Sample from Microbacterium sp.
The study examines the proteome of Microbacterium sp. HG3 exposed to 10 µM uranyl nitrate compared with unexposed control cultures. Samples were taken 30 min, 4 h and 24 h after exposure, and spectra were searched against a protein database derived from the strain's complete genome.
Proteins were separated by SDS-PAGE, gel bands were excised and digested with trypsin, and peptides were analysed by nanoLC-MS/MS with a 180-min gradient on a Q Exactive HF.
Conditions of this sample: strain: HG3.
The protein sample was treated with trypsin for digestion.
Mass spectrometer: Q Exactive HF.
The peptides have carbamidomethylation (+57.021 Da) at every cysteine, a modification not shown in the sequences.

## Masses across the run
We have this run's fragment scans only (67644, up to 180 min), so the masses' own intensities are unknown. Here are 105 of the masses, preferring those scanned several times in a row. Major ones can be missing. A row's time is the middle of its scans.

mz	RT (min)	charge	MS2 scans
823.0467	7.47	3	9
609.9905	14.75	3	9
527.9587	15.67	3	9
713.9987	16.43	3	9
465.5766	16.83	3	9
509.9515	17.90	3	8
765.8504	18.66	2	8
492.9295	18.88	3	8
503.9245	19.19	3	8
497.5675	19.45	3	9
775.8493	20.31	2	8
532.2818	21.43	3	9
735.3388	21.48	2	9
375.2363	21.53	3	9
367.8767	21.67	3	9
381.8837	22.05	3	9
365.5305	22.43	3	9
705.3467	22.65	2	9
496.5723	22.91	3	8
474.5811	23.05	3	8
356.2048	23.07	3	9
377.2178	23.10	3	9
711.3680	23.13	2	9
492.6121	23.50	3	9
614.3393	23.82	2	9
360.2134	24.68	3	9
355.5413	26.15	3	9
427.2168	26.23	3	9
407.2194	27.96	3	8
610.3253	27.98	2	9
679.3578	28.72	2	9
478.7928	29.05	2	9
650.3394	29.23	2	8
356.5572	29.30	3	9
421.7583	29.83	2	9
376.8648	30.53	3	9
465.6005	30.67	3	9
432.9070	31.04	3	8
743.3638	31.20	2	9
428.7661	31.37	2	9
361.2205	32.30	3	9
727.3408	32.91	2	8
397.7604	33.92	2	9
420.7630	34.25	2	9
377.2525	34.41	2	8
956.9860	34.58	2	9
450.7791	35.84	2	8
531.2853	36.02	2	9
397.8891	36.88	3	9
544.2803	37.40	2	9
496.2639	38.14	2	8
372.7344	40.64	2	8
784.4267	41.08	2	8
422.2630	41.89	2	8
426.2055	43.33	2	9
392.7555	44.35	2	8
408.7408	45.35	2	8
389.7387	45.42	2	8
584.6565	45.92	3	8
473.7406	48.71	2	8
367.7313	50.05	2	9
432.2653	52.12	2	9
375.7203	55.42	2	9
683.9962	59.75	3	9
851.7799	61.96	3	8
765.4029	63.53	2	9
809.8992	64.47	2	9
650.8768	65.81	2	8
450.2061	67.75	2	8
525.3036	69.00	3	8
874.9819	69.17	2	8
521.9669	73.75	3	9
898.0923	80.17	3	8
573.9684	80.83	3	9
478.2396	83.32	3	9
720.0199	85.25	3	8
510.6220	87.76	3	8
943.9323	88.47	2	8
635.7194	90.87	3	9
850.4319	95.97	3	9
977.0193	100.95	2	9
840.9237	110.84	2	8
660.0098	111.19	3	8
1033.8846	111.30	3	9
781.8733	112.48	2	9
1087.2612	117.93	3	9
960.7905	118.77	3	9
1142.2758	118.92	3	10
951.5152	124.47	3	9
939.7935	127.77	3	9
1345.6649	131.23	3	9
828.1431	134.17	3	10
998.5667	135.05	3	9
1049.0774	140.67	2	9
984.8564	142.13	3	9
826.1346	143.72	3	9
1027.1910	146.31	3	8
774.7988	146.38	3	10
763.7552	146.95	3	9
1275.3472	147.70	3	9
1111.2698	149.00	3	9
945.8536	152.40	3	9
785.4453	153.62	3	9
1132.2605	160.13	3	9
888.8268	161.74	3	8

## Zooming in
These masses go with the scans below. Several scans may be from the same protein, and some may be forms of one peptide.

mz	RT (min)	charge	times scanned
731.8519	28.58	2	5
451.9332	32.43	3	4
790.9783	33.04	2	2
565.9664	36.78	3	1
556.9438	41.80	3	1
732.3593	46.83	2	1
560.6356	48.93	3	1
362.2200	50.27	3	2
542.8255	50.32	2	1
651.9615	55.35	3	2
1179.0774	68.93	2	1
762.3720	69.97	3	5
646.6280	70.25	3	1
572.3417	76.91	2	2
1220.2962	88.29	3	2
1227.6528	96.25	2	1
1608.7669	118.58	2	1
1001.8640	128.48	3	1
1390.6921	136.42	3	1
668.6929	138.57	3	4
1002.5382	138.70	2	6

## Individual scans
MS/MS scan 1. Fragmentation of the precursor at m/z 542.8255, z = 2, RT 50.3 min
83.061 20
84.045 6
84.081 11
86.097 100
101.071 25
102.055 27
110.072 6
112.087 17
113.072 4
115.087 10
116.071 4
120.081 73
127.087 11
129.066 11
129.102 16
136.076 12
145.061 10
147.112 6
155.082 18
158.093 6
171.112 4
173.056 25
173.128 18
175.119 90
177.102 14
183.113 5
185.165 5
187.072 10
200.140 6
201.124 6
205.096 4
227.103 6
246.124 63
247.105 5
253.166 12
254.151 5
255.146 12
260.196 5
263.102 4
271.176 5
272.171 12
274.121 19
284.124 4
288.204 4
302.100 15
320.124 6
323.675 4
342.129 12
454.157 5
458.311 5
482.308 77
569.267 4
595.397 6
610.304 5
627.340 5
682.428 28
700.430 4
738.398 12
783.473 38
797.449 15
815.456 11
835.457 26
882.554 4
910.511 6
Sequence: LRDLEGLLR - 95%
Labelled peaks:
y(1): 175.119
y(2): 288.204
y(4): 458.311
y(6): 700.430
y(7): 815.456
b(5): 627.340
b(7): 797.449
y(1)-NH3: 158.093
y(2)-NH3: 271.176
y(6)-H2O: 682.428
b(2)-NH3: 253.166
immonium E-H2O: 84.045
immonium L/I: 86.097
immonium E: 102.055
immonium R-NH3: 112.087

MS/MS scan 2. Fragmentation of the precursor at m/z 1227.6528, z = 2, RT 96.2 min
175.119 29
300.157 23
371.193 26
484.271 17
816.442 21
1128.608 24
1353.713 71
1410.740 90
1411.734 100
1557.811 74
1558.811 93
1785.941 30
Sequence: ADLLAANGGIFGPQGAAIAANAASGVR via the M+1 peak - 80%; else ADLLAAN[Deamidated]GGIFGPQGAAIAANAASGVR - 5%
The 1 Da shift has two readings: isotope or deamidation.
Labelled peaks, taking the likeliest candidate:
y(1): 175.119
y(9): 816.442
y(13): 1128.608
y(15): 1353.713
y(16): 1410.740
y(17): 1557.811
b(3): 300.157
b(5): 484.271
y(16) iso1: 1411.734
y(17) iso1: 1558.811

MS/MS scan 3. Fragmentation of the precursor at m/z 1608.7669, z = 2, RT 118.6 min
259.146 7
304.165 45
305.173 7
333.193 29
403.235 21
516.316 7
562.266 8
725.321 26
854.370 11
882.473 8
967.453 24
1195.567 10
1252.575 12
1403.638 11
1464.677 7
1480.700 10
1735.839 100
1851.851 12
Sequence: no reliable match
A peptide near this m/z would explain some peaks: GFVVLDSYNQELDPKEWLDIEYNDWK, 2+, precursor 1608.26. Ions: b(3) 304.165, y(2) 333.193, b(4) 403.235, b(5) 516.316, y(4) 562.266, y(5) 725.321, y(6) 854.370, y(7) 967.453, y(9) 1195.567, b(13) 1480.700, y(13) 1735.839

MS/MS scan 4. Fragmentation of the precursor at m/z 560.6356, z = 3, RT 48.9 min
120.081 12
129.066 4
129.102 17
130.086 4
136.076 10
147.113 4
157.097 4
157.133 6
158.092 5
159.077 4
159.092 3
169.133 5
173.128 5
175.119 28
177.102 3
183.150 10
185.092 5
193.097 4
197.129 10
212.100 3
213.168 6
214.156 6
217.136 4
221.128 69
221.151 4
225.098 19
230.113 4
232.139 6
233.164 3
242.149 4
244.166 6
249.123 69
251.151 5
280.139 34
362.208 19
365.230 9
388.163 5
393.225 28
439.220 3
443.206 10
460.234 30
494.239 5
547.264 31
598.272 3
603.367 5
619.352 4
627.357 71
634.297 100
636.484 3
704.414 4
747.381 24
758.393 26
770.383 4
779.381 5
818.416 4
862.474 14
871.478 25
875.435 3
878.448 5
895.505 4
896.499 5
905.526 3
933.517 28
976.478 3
Sequence: AAHLPITTGAISSPMGR - 99%
Labelled peaks:
y(1): 175.119
y(2): 232.139
y(4): 460.234
y(5): 547.264
y(6): 634.297
y(7): 747.381
y(8): 818.416
y(9): 875.435
y(10): 976.478
b(3): 280.139
b(4): 393.225
b(6): 603.367
b(7): 704.414
b(9): 862.474
b(10): 933.517
y(1)-NH3: 158.092
y(4)-NH3: 443.206
a(4): 365.230
GA internal: 129.066
SP-CO internal: 157.097
TG internal: 159.077
SP internal: 185.092
TGA-H2O internal: 212.100
TGA internal: 230.113
GAI internal: 242.149
HL internal: 251.151
Probably mixed in: TFIMPGQAVR, 2+, precursor 560.30. Ions: b(2) 249.123, b(3) 362.208, y(6) 627.357, y(7) 758.393, y(8) 871.478

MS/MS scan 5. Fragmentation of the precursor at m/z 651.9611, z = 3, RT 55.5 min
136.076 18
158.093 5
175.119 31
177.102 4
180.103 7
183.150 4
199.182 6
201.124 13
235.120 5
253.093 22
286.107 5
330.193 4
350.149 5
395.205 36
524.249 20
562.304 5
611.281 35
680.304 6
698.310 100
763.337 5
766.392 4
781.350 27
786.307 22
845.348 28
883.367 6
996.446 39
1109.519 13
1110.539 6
Sequence: LPHDVGFDDLM[Oxidation]SSEGYR - 99%
Labelled peaks:
y(1): 175.119
y(3): 395.205
y(4): 524.249
y(5): 611.281
y(6): 698.310
y(7): 845.348
b(5): 562.304
b(7): 766.392
b(9): 996.446
y(1)-NH3: 158.093
y(6)-H2O: 680.304
y(7)-CH4SO: 781.350
b(3)-H2O: 330.193
a(2): 183.150
PH internal: 235.120
HD internal: 253.093
PHD internal: 350.149
immonium Y: 136.076

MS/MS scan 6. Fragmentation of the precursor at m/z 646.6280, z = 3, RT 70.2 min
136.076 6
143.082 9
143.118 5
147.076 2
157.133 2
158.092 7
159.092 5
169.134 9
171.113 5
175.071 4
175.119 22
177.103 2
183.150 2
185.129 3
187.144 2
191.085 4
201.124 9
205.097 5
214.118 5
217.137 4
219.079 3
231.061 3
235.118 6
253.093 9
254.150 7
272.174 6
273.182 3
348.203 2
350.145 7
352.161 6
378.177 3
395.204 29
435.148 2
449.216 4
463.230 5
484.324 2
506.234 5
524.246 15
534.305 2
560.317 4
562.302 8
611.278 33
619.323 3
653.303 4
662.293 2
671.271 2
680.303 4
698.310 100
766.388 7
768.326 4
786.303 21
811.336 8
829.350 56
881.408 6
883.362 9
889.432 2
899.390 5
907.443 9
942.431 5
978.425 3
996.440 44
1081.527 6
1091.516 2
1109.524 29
Compared with scan 5, this peptide measures about 16.00 Da lighter. Recurring here: that scan's b(5), b(7), b(9), y(1), y(3), y(4), y(5) and y(6). Moved by the same mass: that scan's y(7) to 829.350.
Sequence: LPHDVGFDDLMSSEGYR - 99%
Labelled peaks:
y(1): 175.119
y(3): 395.204
y(4): 524.246
y(5): 611.278
y(6): 698.310
y(7): 829.350
y(8): 942.431
b(3): 348.203
b(4): 463.230
b(5): 562.302
b(6): 619.323
b(7): 766.388
b(8): 881.408
b(9): 996.440
b(10): 1109.524
y(1)-NH3: 158.092
y(3)-NH3: 378.177
y(4)-H2O: 506.234
y(6)-H2O: 680.303
y(7)-H2O: 811.336
b(9)-H2O: 978.425
b(10)-H2O: 1091.516
a(2): 183.150
a(5): 534.305
a(10): 1081.527
SS-CO internal: 147.076
SS internal: 175.071
GF-CO internal: 177.103
MS-CO internal: 191.085
GF internal: 205.097
MS internal: 219.079
DD internal: 231.061
PH internal: 235.118
HD internal: 253.093
PHD internal: 350.145
HDV internal: 352.161
GFDD internal: 435.148
PHDV internal: 449.216
PHDVGF internal: 653.303
immonium Y: 136.076

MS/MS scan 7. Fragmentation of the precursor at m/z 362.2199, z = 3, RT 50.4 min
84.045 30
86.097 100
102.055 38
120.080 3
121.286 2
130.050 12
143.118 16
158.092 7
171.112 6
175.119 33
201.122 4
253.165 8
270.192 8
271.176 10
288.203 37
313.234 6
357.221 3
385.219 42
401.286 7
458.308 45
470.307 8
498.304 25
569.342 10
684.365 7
Same neutral mass as scan 1, in a different charge state and at about the same time. Recurring here: scan 1's y(1), y(2) and y(4).
Sequence: LRDLEGLLR - 99%
Labelled peaks:
y(1): 175.119
y(2): 288.203
y(3): 401.286
y(4): 458.308
b(2): 270.192
b(3): 385.219
b(4): 498.304
b(6): 684.365
y(1)-NH3: 158.092
y(2)-NH3: 271.176
y(5)-H2O: 569.342
b(2)-NH3: 253.165
a(3): 357.221
a(4): 470.307
GL-CO internal: 143.118
GL internal: 171.112
immonium E-H2O: 84.045
immonium L/I: 86.097
immonium E: 102.055

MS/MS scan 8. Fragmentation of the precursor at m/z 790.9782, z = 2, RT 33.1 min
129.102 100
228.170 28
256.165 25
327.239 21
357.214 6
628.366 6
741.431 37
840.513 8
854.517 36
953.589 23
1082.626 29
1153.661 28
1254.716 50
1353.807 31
Sequence: VKVTAEVIGNLRGPK - 99%
Source protein: 50S ribosomal protein L21 (rplU, A0ACD4BAA8, Microbacterium maritypicum)
Labelled peaks:
y(7): 741.431
y(8): 854.517
y(9): 953.589
y(10): 1082.626
y(11): 1153.661
y(12): 1254.716
b(2): 228.170
b(3): 327.239
b(6): 628.366
b(8): 840.513
y(1)-H2O: 129.102

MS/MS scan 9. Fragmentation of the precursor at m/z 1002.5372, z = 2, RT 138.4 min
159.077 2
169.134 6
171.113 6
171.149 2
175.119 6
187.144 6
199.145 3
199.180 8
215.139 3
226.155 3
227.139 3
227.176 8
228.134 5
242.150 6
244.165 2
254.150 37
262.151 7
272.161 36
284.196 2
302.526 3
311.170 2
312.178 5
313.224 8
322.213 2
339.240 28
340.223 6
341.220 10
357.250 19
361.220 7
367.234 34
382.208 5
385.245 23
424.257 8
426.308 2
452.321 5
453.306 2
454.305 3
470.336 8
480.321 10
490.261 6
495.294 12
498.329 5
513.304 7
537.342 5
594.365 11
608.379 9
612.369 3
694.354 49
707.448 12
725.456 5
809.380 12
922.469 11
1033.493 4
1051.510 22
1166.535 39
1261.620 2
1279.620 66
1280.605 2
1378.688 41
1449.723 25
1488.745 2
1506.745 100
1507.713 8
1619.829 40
Sequence: LGTIIGAVIDELDGFEVSR - 99%
Labelled peaks:
y(1): 175.119
y(2): 262.151
y(3): 361.220
y(4): 490.261
y(6): 694.354
y(7): 809.380
y(8): 922.469
y(9): 1051.510
y(10): 1166.535
y(11): 1279.620
y(12): 1378.688
y(13): 1449.723
y(14): 1506.745
y(15): 1619.829
b(2): 171.113
b(3): 272.161
b(4): 385.245
b(5): 498.329
b(8): 725.456
y(9)-H2O: 1033.493
y(14)-H2O: 1488.745
b(3)-H2O: 254.150
b(4)-H2O: 367.234
b(5)-H2O: 480.321
b(6)-H2O: 537.342
b(7)-H2O: 608.379
b(8)-H2O: 707.448
a(3): 244.165
a(4): 357.250
a(5): 470.336
GT internal: 159.077
TI-CO internal: 187.144
II-CO internal: 199.180
TI internal: 215.139
II internal: 227.176
GAV internal: 228.134
IGA internal: 242.150
IIG internal: 284.196
IGAV internal: 341.220

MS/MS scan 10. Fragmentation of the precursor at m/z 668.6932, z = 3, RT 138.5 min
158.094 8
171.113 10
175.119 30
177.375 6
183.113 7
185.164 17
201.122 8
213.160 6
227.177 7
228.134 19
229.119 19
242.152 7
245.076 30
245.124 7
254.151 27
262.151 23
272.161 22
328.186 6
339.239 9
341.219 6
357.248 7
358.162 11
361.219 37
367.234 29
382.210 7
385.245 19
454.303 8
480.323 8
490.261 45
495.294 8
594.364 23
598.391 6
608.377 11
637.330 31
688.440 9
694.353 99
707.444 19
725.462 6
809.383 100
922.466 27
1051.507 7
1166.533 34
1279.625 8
Same neutral mass as scan 9, at another charge and at about the same time. Recurring here: that scan's y(3), y(4), y(6), y(7), y(8), y(9), y(10) and y(11).
Sequence: LGTIIGAVIDELDGFEVSR - 99%
Labelled peaks:
y(1): 175.119
y(2): 262.151
y(3): 361.219
y(4): 490.261
y(5): 637.330
y(6): 694.353
y(7): 809.383
y(8): 922.466
y(9): 1051.507
y(10): 1166.533
y(11): 1279.625
b(2): 171.113
b(3): 272.161
b(4): 385.245
b(8): 725.462
y(1)-NH3: 158.094
y(2)-NH3: 245.124
b(3)-H2O: 254.151
b(4)-H2O: 367.234
b(5)-H2O: 480.323
b(7)-H2O: 608.377
b(8)-H2O: 707.444
a(4): 357.248
VI-CO internal: 185.164
ID-CO internal: 201.122
VI internal: 213.160
II internal: 227.177
GAV internal: 228.134
ID internal: 229.119
IGA internal: 242.152
DE internal: 245.076
VID internal: 328.186
IGAV internal: 341.219
IDE internal: 358.162

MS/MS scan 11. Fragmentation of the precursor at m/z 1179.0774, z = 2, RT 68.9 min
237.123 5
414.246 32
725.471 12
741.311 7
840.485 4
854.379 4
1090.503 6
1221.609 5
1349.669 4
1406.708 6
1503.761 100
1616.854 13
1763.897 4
Sequence: TYEAEFLPGGAHEDDVIVPAAR - 90%
Labelled peaks:
y(4): 414.246
y(7): 725.471
y(8): 840.485
y(11): 1221.609
y(13): 1349.669
y(14): 1406.708
y(15): 1503.761
y(16): 1616.854
y(17): 1763.897
b(6): 741.311
b(7): 854.379
a(2): 237.123

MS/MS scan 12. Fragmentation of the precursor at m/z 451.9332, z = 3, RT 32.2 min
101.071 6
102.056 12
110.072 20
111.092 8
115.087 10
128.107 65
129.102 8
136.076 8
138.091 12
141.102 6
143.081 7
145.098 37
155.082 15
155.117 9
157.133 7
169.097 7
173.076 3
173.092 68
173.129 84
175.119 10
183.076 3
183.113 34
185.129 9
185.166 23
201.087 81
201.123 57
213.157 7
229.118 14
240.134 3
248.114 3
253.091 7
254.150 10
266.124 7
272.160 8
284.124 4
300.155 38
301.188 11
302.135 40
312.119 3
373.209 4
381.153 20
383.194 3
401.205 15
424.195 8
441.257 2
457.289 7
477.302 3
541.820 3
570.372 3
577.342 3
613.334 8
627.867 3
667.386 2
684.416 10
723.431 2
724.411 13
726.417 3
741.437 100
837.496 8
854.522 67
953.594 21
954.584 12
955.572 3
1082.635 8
Compared with scan 8, this peptide measures about 227.16 Da lighter. Recurring here: that scan's y(7), y(8), y(9) and y(10). Shifted by that mass: that scan's b(6) to 401.205 (b(4) here).
Sequence: VTAEVIGNLRGPK - 99%
Source protein: 50S ribosomal protein L21 (rplU, A0ACD4BAA8, Microbacterium maritypicum)
Labelled peaks:
y(3): 301.188
y(4): 457.289
y(5): 570.372
y(6): 684.416
y(7): 741.437
y(8): 854.522
y(9): 953.594
y(9)++: 477.302
y(10): 1082.635
y(10)++: 541.820
y(11)++: 577.342
y(12)++: 627.867
b(2): 201.123
b(3): 272.160
b(4): 401.205
y(1)-H2O: 129.102
y(6)-NH3: 667.386
y(7)-NH3: 724.411
y(8)-NH3: 837.496
b(2)-H2O: 183.113
b(3)-H2O: 254.150
b(4)-H2O: 383.194
a(2): 173.129
a(4): 373.209
TA-CO internal: 145.098
GP internal: 155.082
TA internal: 173.092
AE-H2O internal: 183.076
AE internal: 201.087
EV internal: 229.118
TAE-H2O internal: 284.124
AEV internal: 300.155
TAE internal: 302.135
GNLR internal: 441.257
immonium E: 102.056

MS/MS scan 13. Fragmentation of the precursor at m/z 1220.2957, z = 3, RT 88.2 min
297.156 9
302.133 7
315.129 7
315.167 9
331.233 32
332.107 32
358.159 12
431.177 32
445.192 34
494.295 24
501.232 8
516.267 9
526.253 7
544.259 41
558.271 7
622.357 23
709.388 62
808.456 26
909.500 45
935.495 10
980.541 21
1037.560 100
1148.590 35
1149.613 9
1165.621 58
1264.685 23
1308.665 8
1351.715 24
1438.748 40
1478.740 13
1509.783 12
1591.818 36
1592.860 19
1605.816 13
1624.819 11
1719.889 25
Sequence: VSDEIIADGVATHGLLGASVQDASSVQGATVSGAYIAK via the M+1 peak - 98%
Labelled peaks:
y(3): 331.233
y(4): 494.295
y(6): 622.357
y(7): 709.388
y(8): 808.456
y(9): 909.500
y(10): 980.541
y(11): 1037.560
y(12): 1165.621
y(13): 1264.685
y(14): 1351.715
y(15): 1438.748
y(16): 1509.783
y(17): 1624.819
b(3): 302.133
b(4): 431.177
b(5): 544.259
b(15): 1478.740
b(16): 1591.818
b(18): 1719.889
y(12)-NH3: 1148.590
y(34)-NH3++: 1605.816
b(5)-H2O: 526.253
a(5): 516.267
SVQ-H2O internal: 297.156
QDA internal: 315.129
SVQ internal: 315.167
SDE internal: 332.107
DEI internal: 358.159
SDEI internal: 445.192

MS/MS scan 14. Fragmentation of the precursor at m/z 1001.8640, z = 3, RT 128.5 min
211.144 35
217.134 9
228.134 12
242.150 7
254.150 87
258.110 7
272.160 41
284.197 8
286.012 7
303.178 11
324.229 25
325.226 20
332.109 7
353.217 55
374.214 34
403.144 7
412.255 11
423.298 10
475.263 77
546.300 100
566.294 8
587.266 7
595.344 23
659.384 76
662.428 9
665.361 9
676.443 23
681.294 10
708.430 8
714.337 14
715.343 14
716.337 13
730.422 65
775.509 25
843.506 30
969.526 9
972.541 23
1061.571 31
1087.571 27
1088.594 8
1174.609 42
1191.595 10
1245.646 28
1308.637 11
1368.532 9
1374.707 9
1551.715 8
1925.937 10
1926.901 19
Sequence: GLTVPLLVGDLPFGSYEASDELAIATAQR - 99%
Labelled peaks:
y(2): 303.178
y(3): 374.214
y(4): 475.263
y(5): 546.300
y(6): 659.384
y(7): 730.422
y(8): 843.506
y(9): 972.541
y(10): 1087.571
y(11): 1174.609
y(12): 1245.646
y(18): 1925.937
b(3): 272.160
b(3)-H2O: 254.150
b(4)-H2O: 353.217
b(7)-H2O: 676.443
b(8)-H2O: 775.509
PL internal: 211.144
PLL internal: 324.229
SDE internal: 332.109
EASD internal: 403.144
VPLL internal: 423.298
PLLVGD internal: 595.344

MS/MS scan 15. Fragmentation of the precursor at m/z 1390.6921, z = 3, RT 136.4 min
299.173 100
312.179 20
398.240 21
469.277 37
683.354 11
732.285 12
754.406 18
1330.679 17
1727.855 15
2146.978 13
Sequence: AVQVAVDALPADFEGDVLVLSGDCPLADADTLSAFLAEHR via the M+2 peak - 45%; else AVQVAVDALPAEFDGDVLVLSGDCPLADADTLSAFLAEHR via the M+2 peak - 10%
The fragments do not clearly separate these candidates.
Labelled peaks, taking the likeliest candidate:
y(2): 312.179
y(12): 1330.679
b(3): 299.173
b(4): 398.240
b(5): 469.277
b(8): 754.406

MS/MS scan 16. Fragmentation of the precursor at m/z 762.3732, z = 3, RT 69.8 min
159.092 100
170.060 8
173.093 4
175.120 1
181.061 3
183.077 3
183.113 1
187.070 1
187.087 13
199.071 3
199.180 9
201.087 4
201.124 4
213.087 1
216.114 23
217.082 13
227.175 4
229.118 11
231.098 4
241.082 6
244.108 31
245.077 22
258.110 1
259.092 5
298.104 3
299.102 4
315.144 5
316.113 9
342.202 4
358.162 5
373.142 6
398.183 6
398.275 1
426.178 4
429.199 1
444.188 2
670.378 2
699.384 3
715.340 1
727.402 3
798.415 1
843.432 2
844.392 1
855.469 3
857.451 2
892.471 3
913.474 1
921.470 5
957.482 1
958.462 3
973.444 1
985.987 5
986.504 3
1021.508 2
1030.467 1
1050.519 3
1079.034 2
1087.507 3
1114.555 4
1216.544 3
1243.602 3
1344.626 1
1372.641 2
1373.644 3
Sequence: DAADEWLARVGLPGSGDRM[Oxidation]PR - 90%
Labelled peaks:
y(1): 175.120
y(16)++: 892.471
b(2): 187.070
b(3): 258.110
b(4): 373.142
ADE-H2O internal: 298.104
ADE internal: 316.113
immonium W: 159.092

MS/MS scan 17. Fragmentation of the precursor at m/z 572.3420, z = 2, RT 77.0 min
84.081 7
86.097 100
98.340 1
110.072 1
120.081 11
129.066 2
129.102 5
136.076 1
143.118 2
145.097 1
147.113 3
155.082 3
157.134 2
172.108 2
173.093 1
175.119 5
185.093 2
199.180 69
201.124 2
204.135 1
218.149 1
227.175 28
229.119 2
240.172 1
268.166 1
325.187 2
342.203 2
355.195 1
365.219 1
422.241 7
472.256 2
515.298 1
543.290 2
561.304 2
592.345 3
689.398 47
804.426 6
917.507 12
Sequence: LIIDPGIGFAK - 70%; else IILDPGIGFAK - 30%
The I/L forms fit the peaks equally well.
Labelled peaks, taking the likeliest candidate:
y(1): 147.113
y(2): 218.149
y(3): 365.219
y(4): 422.241
y(5)++: 268.166
y(6): 592.345
y(7): 689.398
y(8): 804.426
y(9): 917.507
b(2): 227.175
y(1)-H2O: 129.102
y(2)-NH3: 201.124
a(2): 199.180
PG internal: 155.082
ID internal: 229.119
PGIG internal: 325.187
IID internal: 342.203
PGIGF internal: 472.256
PGIGFA internal: 543.290
immonium K-NH3: 84.081
immonium L/I: 86.097
immonium F: 120.081

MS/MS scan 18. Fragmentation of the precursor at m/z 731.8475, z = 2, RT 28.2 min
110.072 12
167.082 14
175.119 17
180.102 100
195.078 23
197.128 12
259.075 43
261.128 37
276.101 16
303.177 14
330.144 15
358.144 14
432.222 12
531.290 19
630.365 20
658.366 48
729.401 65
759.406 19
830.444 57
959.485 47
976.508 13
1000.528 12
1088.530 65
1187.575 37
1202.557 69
Sequence: QM[Oxidation]VEEAEVVEGAR - 99%
Labelled peaks:
y(1): 175.119
y(3): 303.177
y(4): 432.222
y(5): 531.290
y(6): 630.365
y(7): 759.406
y(8): 830.444
y(9): 959.485
y(10): 1088.530
y(11): 1187.575
b(2): 276.101
b(2)-NH3: 259.075
b(3)-NH3: 358.144

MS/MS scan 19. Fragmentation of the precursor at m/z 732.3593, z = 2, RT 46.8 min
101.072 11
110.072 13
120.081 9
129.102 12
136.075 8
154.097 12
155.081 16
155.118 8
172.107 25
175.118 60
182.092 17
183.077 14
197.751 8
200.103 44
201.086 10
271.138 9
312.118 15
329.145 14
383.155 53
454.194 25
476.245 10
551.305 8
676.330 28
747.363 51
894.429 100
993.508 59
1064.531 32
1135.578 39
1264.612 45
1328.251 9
Sequence: QAEAAVFAAEATER - 99%
Labelled peaks:
y(1): 175.118
y(4): 476.245
y(6): 676.330
y(7): 747.363
y(8): 894.429
y(10): 1064.531
y(11): 1135.578
y(12): 1264.612
b(2): 200.103
b(3): 329.145
b(2)-H2O: 182.092
b(2)-NH3: 183.077
b(3)-NH3: 312.118
b(4)-NH3: 383.155
b(5)-NH3: 454.194
a(1): 101.072
a(2): 172.107
AE internal: 201.086
immonium F: 120.081

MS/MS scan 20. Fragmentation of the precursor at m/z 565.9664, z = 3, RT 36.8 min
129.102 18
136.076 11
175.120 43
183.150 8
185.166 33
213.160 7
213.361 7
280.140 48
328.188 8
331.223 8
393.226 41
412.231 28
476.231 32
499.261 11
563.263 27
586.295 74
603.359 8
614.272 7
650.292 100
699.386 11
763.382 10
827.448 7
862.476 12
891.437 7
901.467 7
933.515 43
Compared with scan 4, the neutral mass is about 15.99 Da heavier. Shared peaks include that scan's b(3), b(4), b(6), b(9), b(10) and y(1). Shifted by that mass: that scan's y(4) to 476.231, y(5) to 563.263, y(6) to 650.292, y(7) to 763.382, y(9) to 891.437.
Sequence: AAHLPITTGAISSPM[Oxidation]GR - 99%
Labelled peaks:
y(1): 175.120
y(4): 476.231
y(5): 563.263
y(6): 650.292
y(7): 763.382
y(9): 891.437
b(3): 280.140
b(4): 393.226
b(6): 603.359
b(9): 862.476
b(10): 933.515
y(4)-CH4SO: 412.231
y(5)-CH4SO: 499.261
y(6)-CH4SO: 586.295

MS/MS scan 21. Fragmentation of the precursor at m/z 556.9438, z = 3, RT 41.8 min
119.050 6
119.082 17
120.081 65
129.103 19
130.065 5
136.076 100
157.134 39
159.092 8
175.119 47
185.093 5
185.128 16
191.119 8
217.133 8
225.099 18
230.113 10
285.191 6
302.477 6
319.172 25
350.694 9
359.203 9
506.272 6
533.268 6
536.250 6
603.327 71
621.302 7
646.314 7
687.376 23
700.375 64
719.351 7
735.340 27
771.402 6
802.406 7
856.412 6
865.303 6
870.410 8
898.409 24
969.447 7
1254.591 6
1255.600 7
Sequence: SHPLGEGGYAPPFPSR - 99%
Labelled peaks:
y(1): 175.119
y(3): 359.203
y(4): 506.272
y(5): 603.327
y(6): 700.375
y(6)++: 350.694
b(2): 225.099
b(6): 621.302
b(8): 735.340
b(9): 898.409
b(10): 969.447
a(9): 870.410
PS internal: 185.093
immonium F: 120.081
immonium Y: 136.076

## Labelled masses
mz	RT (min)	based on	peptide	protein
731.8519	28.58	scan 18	QM[Oxidation]VEEAEVVEGAR	-
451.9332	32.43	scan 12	VTAEVIGNLRGPK	rplU
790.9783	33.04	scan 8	VKVTAEVIGNLRGPK	rplU
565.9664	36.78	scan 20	AAHLPITTGAISSPM[Oxidation]GR	-
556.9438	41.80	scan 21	SHPLGEGGYAPPFPSR	-
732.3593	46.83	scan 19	QAEAAVFAAEATER	-
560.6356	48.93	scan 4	AAHLPITTGAISSPMGR	-
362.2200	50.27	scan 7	LRDLEGLLR	-
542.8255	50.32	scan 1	LRDLEGLLR	-
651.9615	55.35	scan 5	LPHDVGFDDLM[Oxidation]SSEGYR	-
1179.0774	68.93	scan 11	TYEAEFLPGGAHEDDVIVPAAR	-
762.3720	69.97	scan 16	DAADEWLARVGLPGSGDRM[Oxidation]PR	-
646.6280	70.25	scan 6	LPHDVGFDDLMSSEGYR	-
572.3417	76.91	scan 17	LIIDPGIGFAK (I or L uncertain)	-
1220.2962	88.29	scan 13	VSDEIIADGVATHGLLGASVQDASSVQGATVSGAYIAK via the M+1 peak	-
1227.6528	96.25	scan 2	ADLLAANGGIFGPQGAAIAANAASGVR via the M+1 peak (uncertain)	-
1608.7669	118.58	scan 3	unknown	-
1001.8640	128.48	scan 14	GLTVPLLVGDLPFGSYEASDELAIATAQR	-
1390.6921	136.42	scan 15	AVQVAVDALPADFEGDVLVLSGDCPLADADTLSAFLAEHR via the M+2 peak (only a guess)	-
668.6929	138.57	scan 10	LGTIIGAVIDELDGFEVSR	-
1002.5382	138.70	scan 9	LGTIIGAVIDELDGFEVSR	-

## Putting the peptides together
- Scans 8 and 12: 2 peptides of 50S ribosomal protein L21 (rplU, A0ACD4BAA8, Microbacterium maritypicum). These scans cover residues 57-71 of its 102 residues.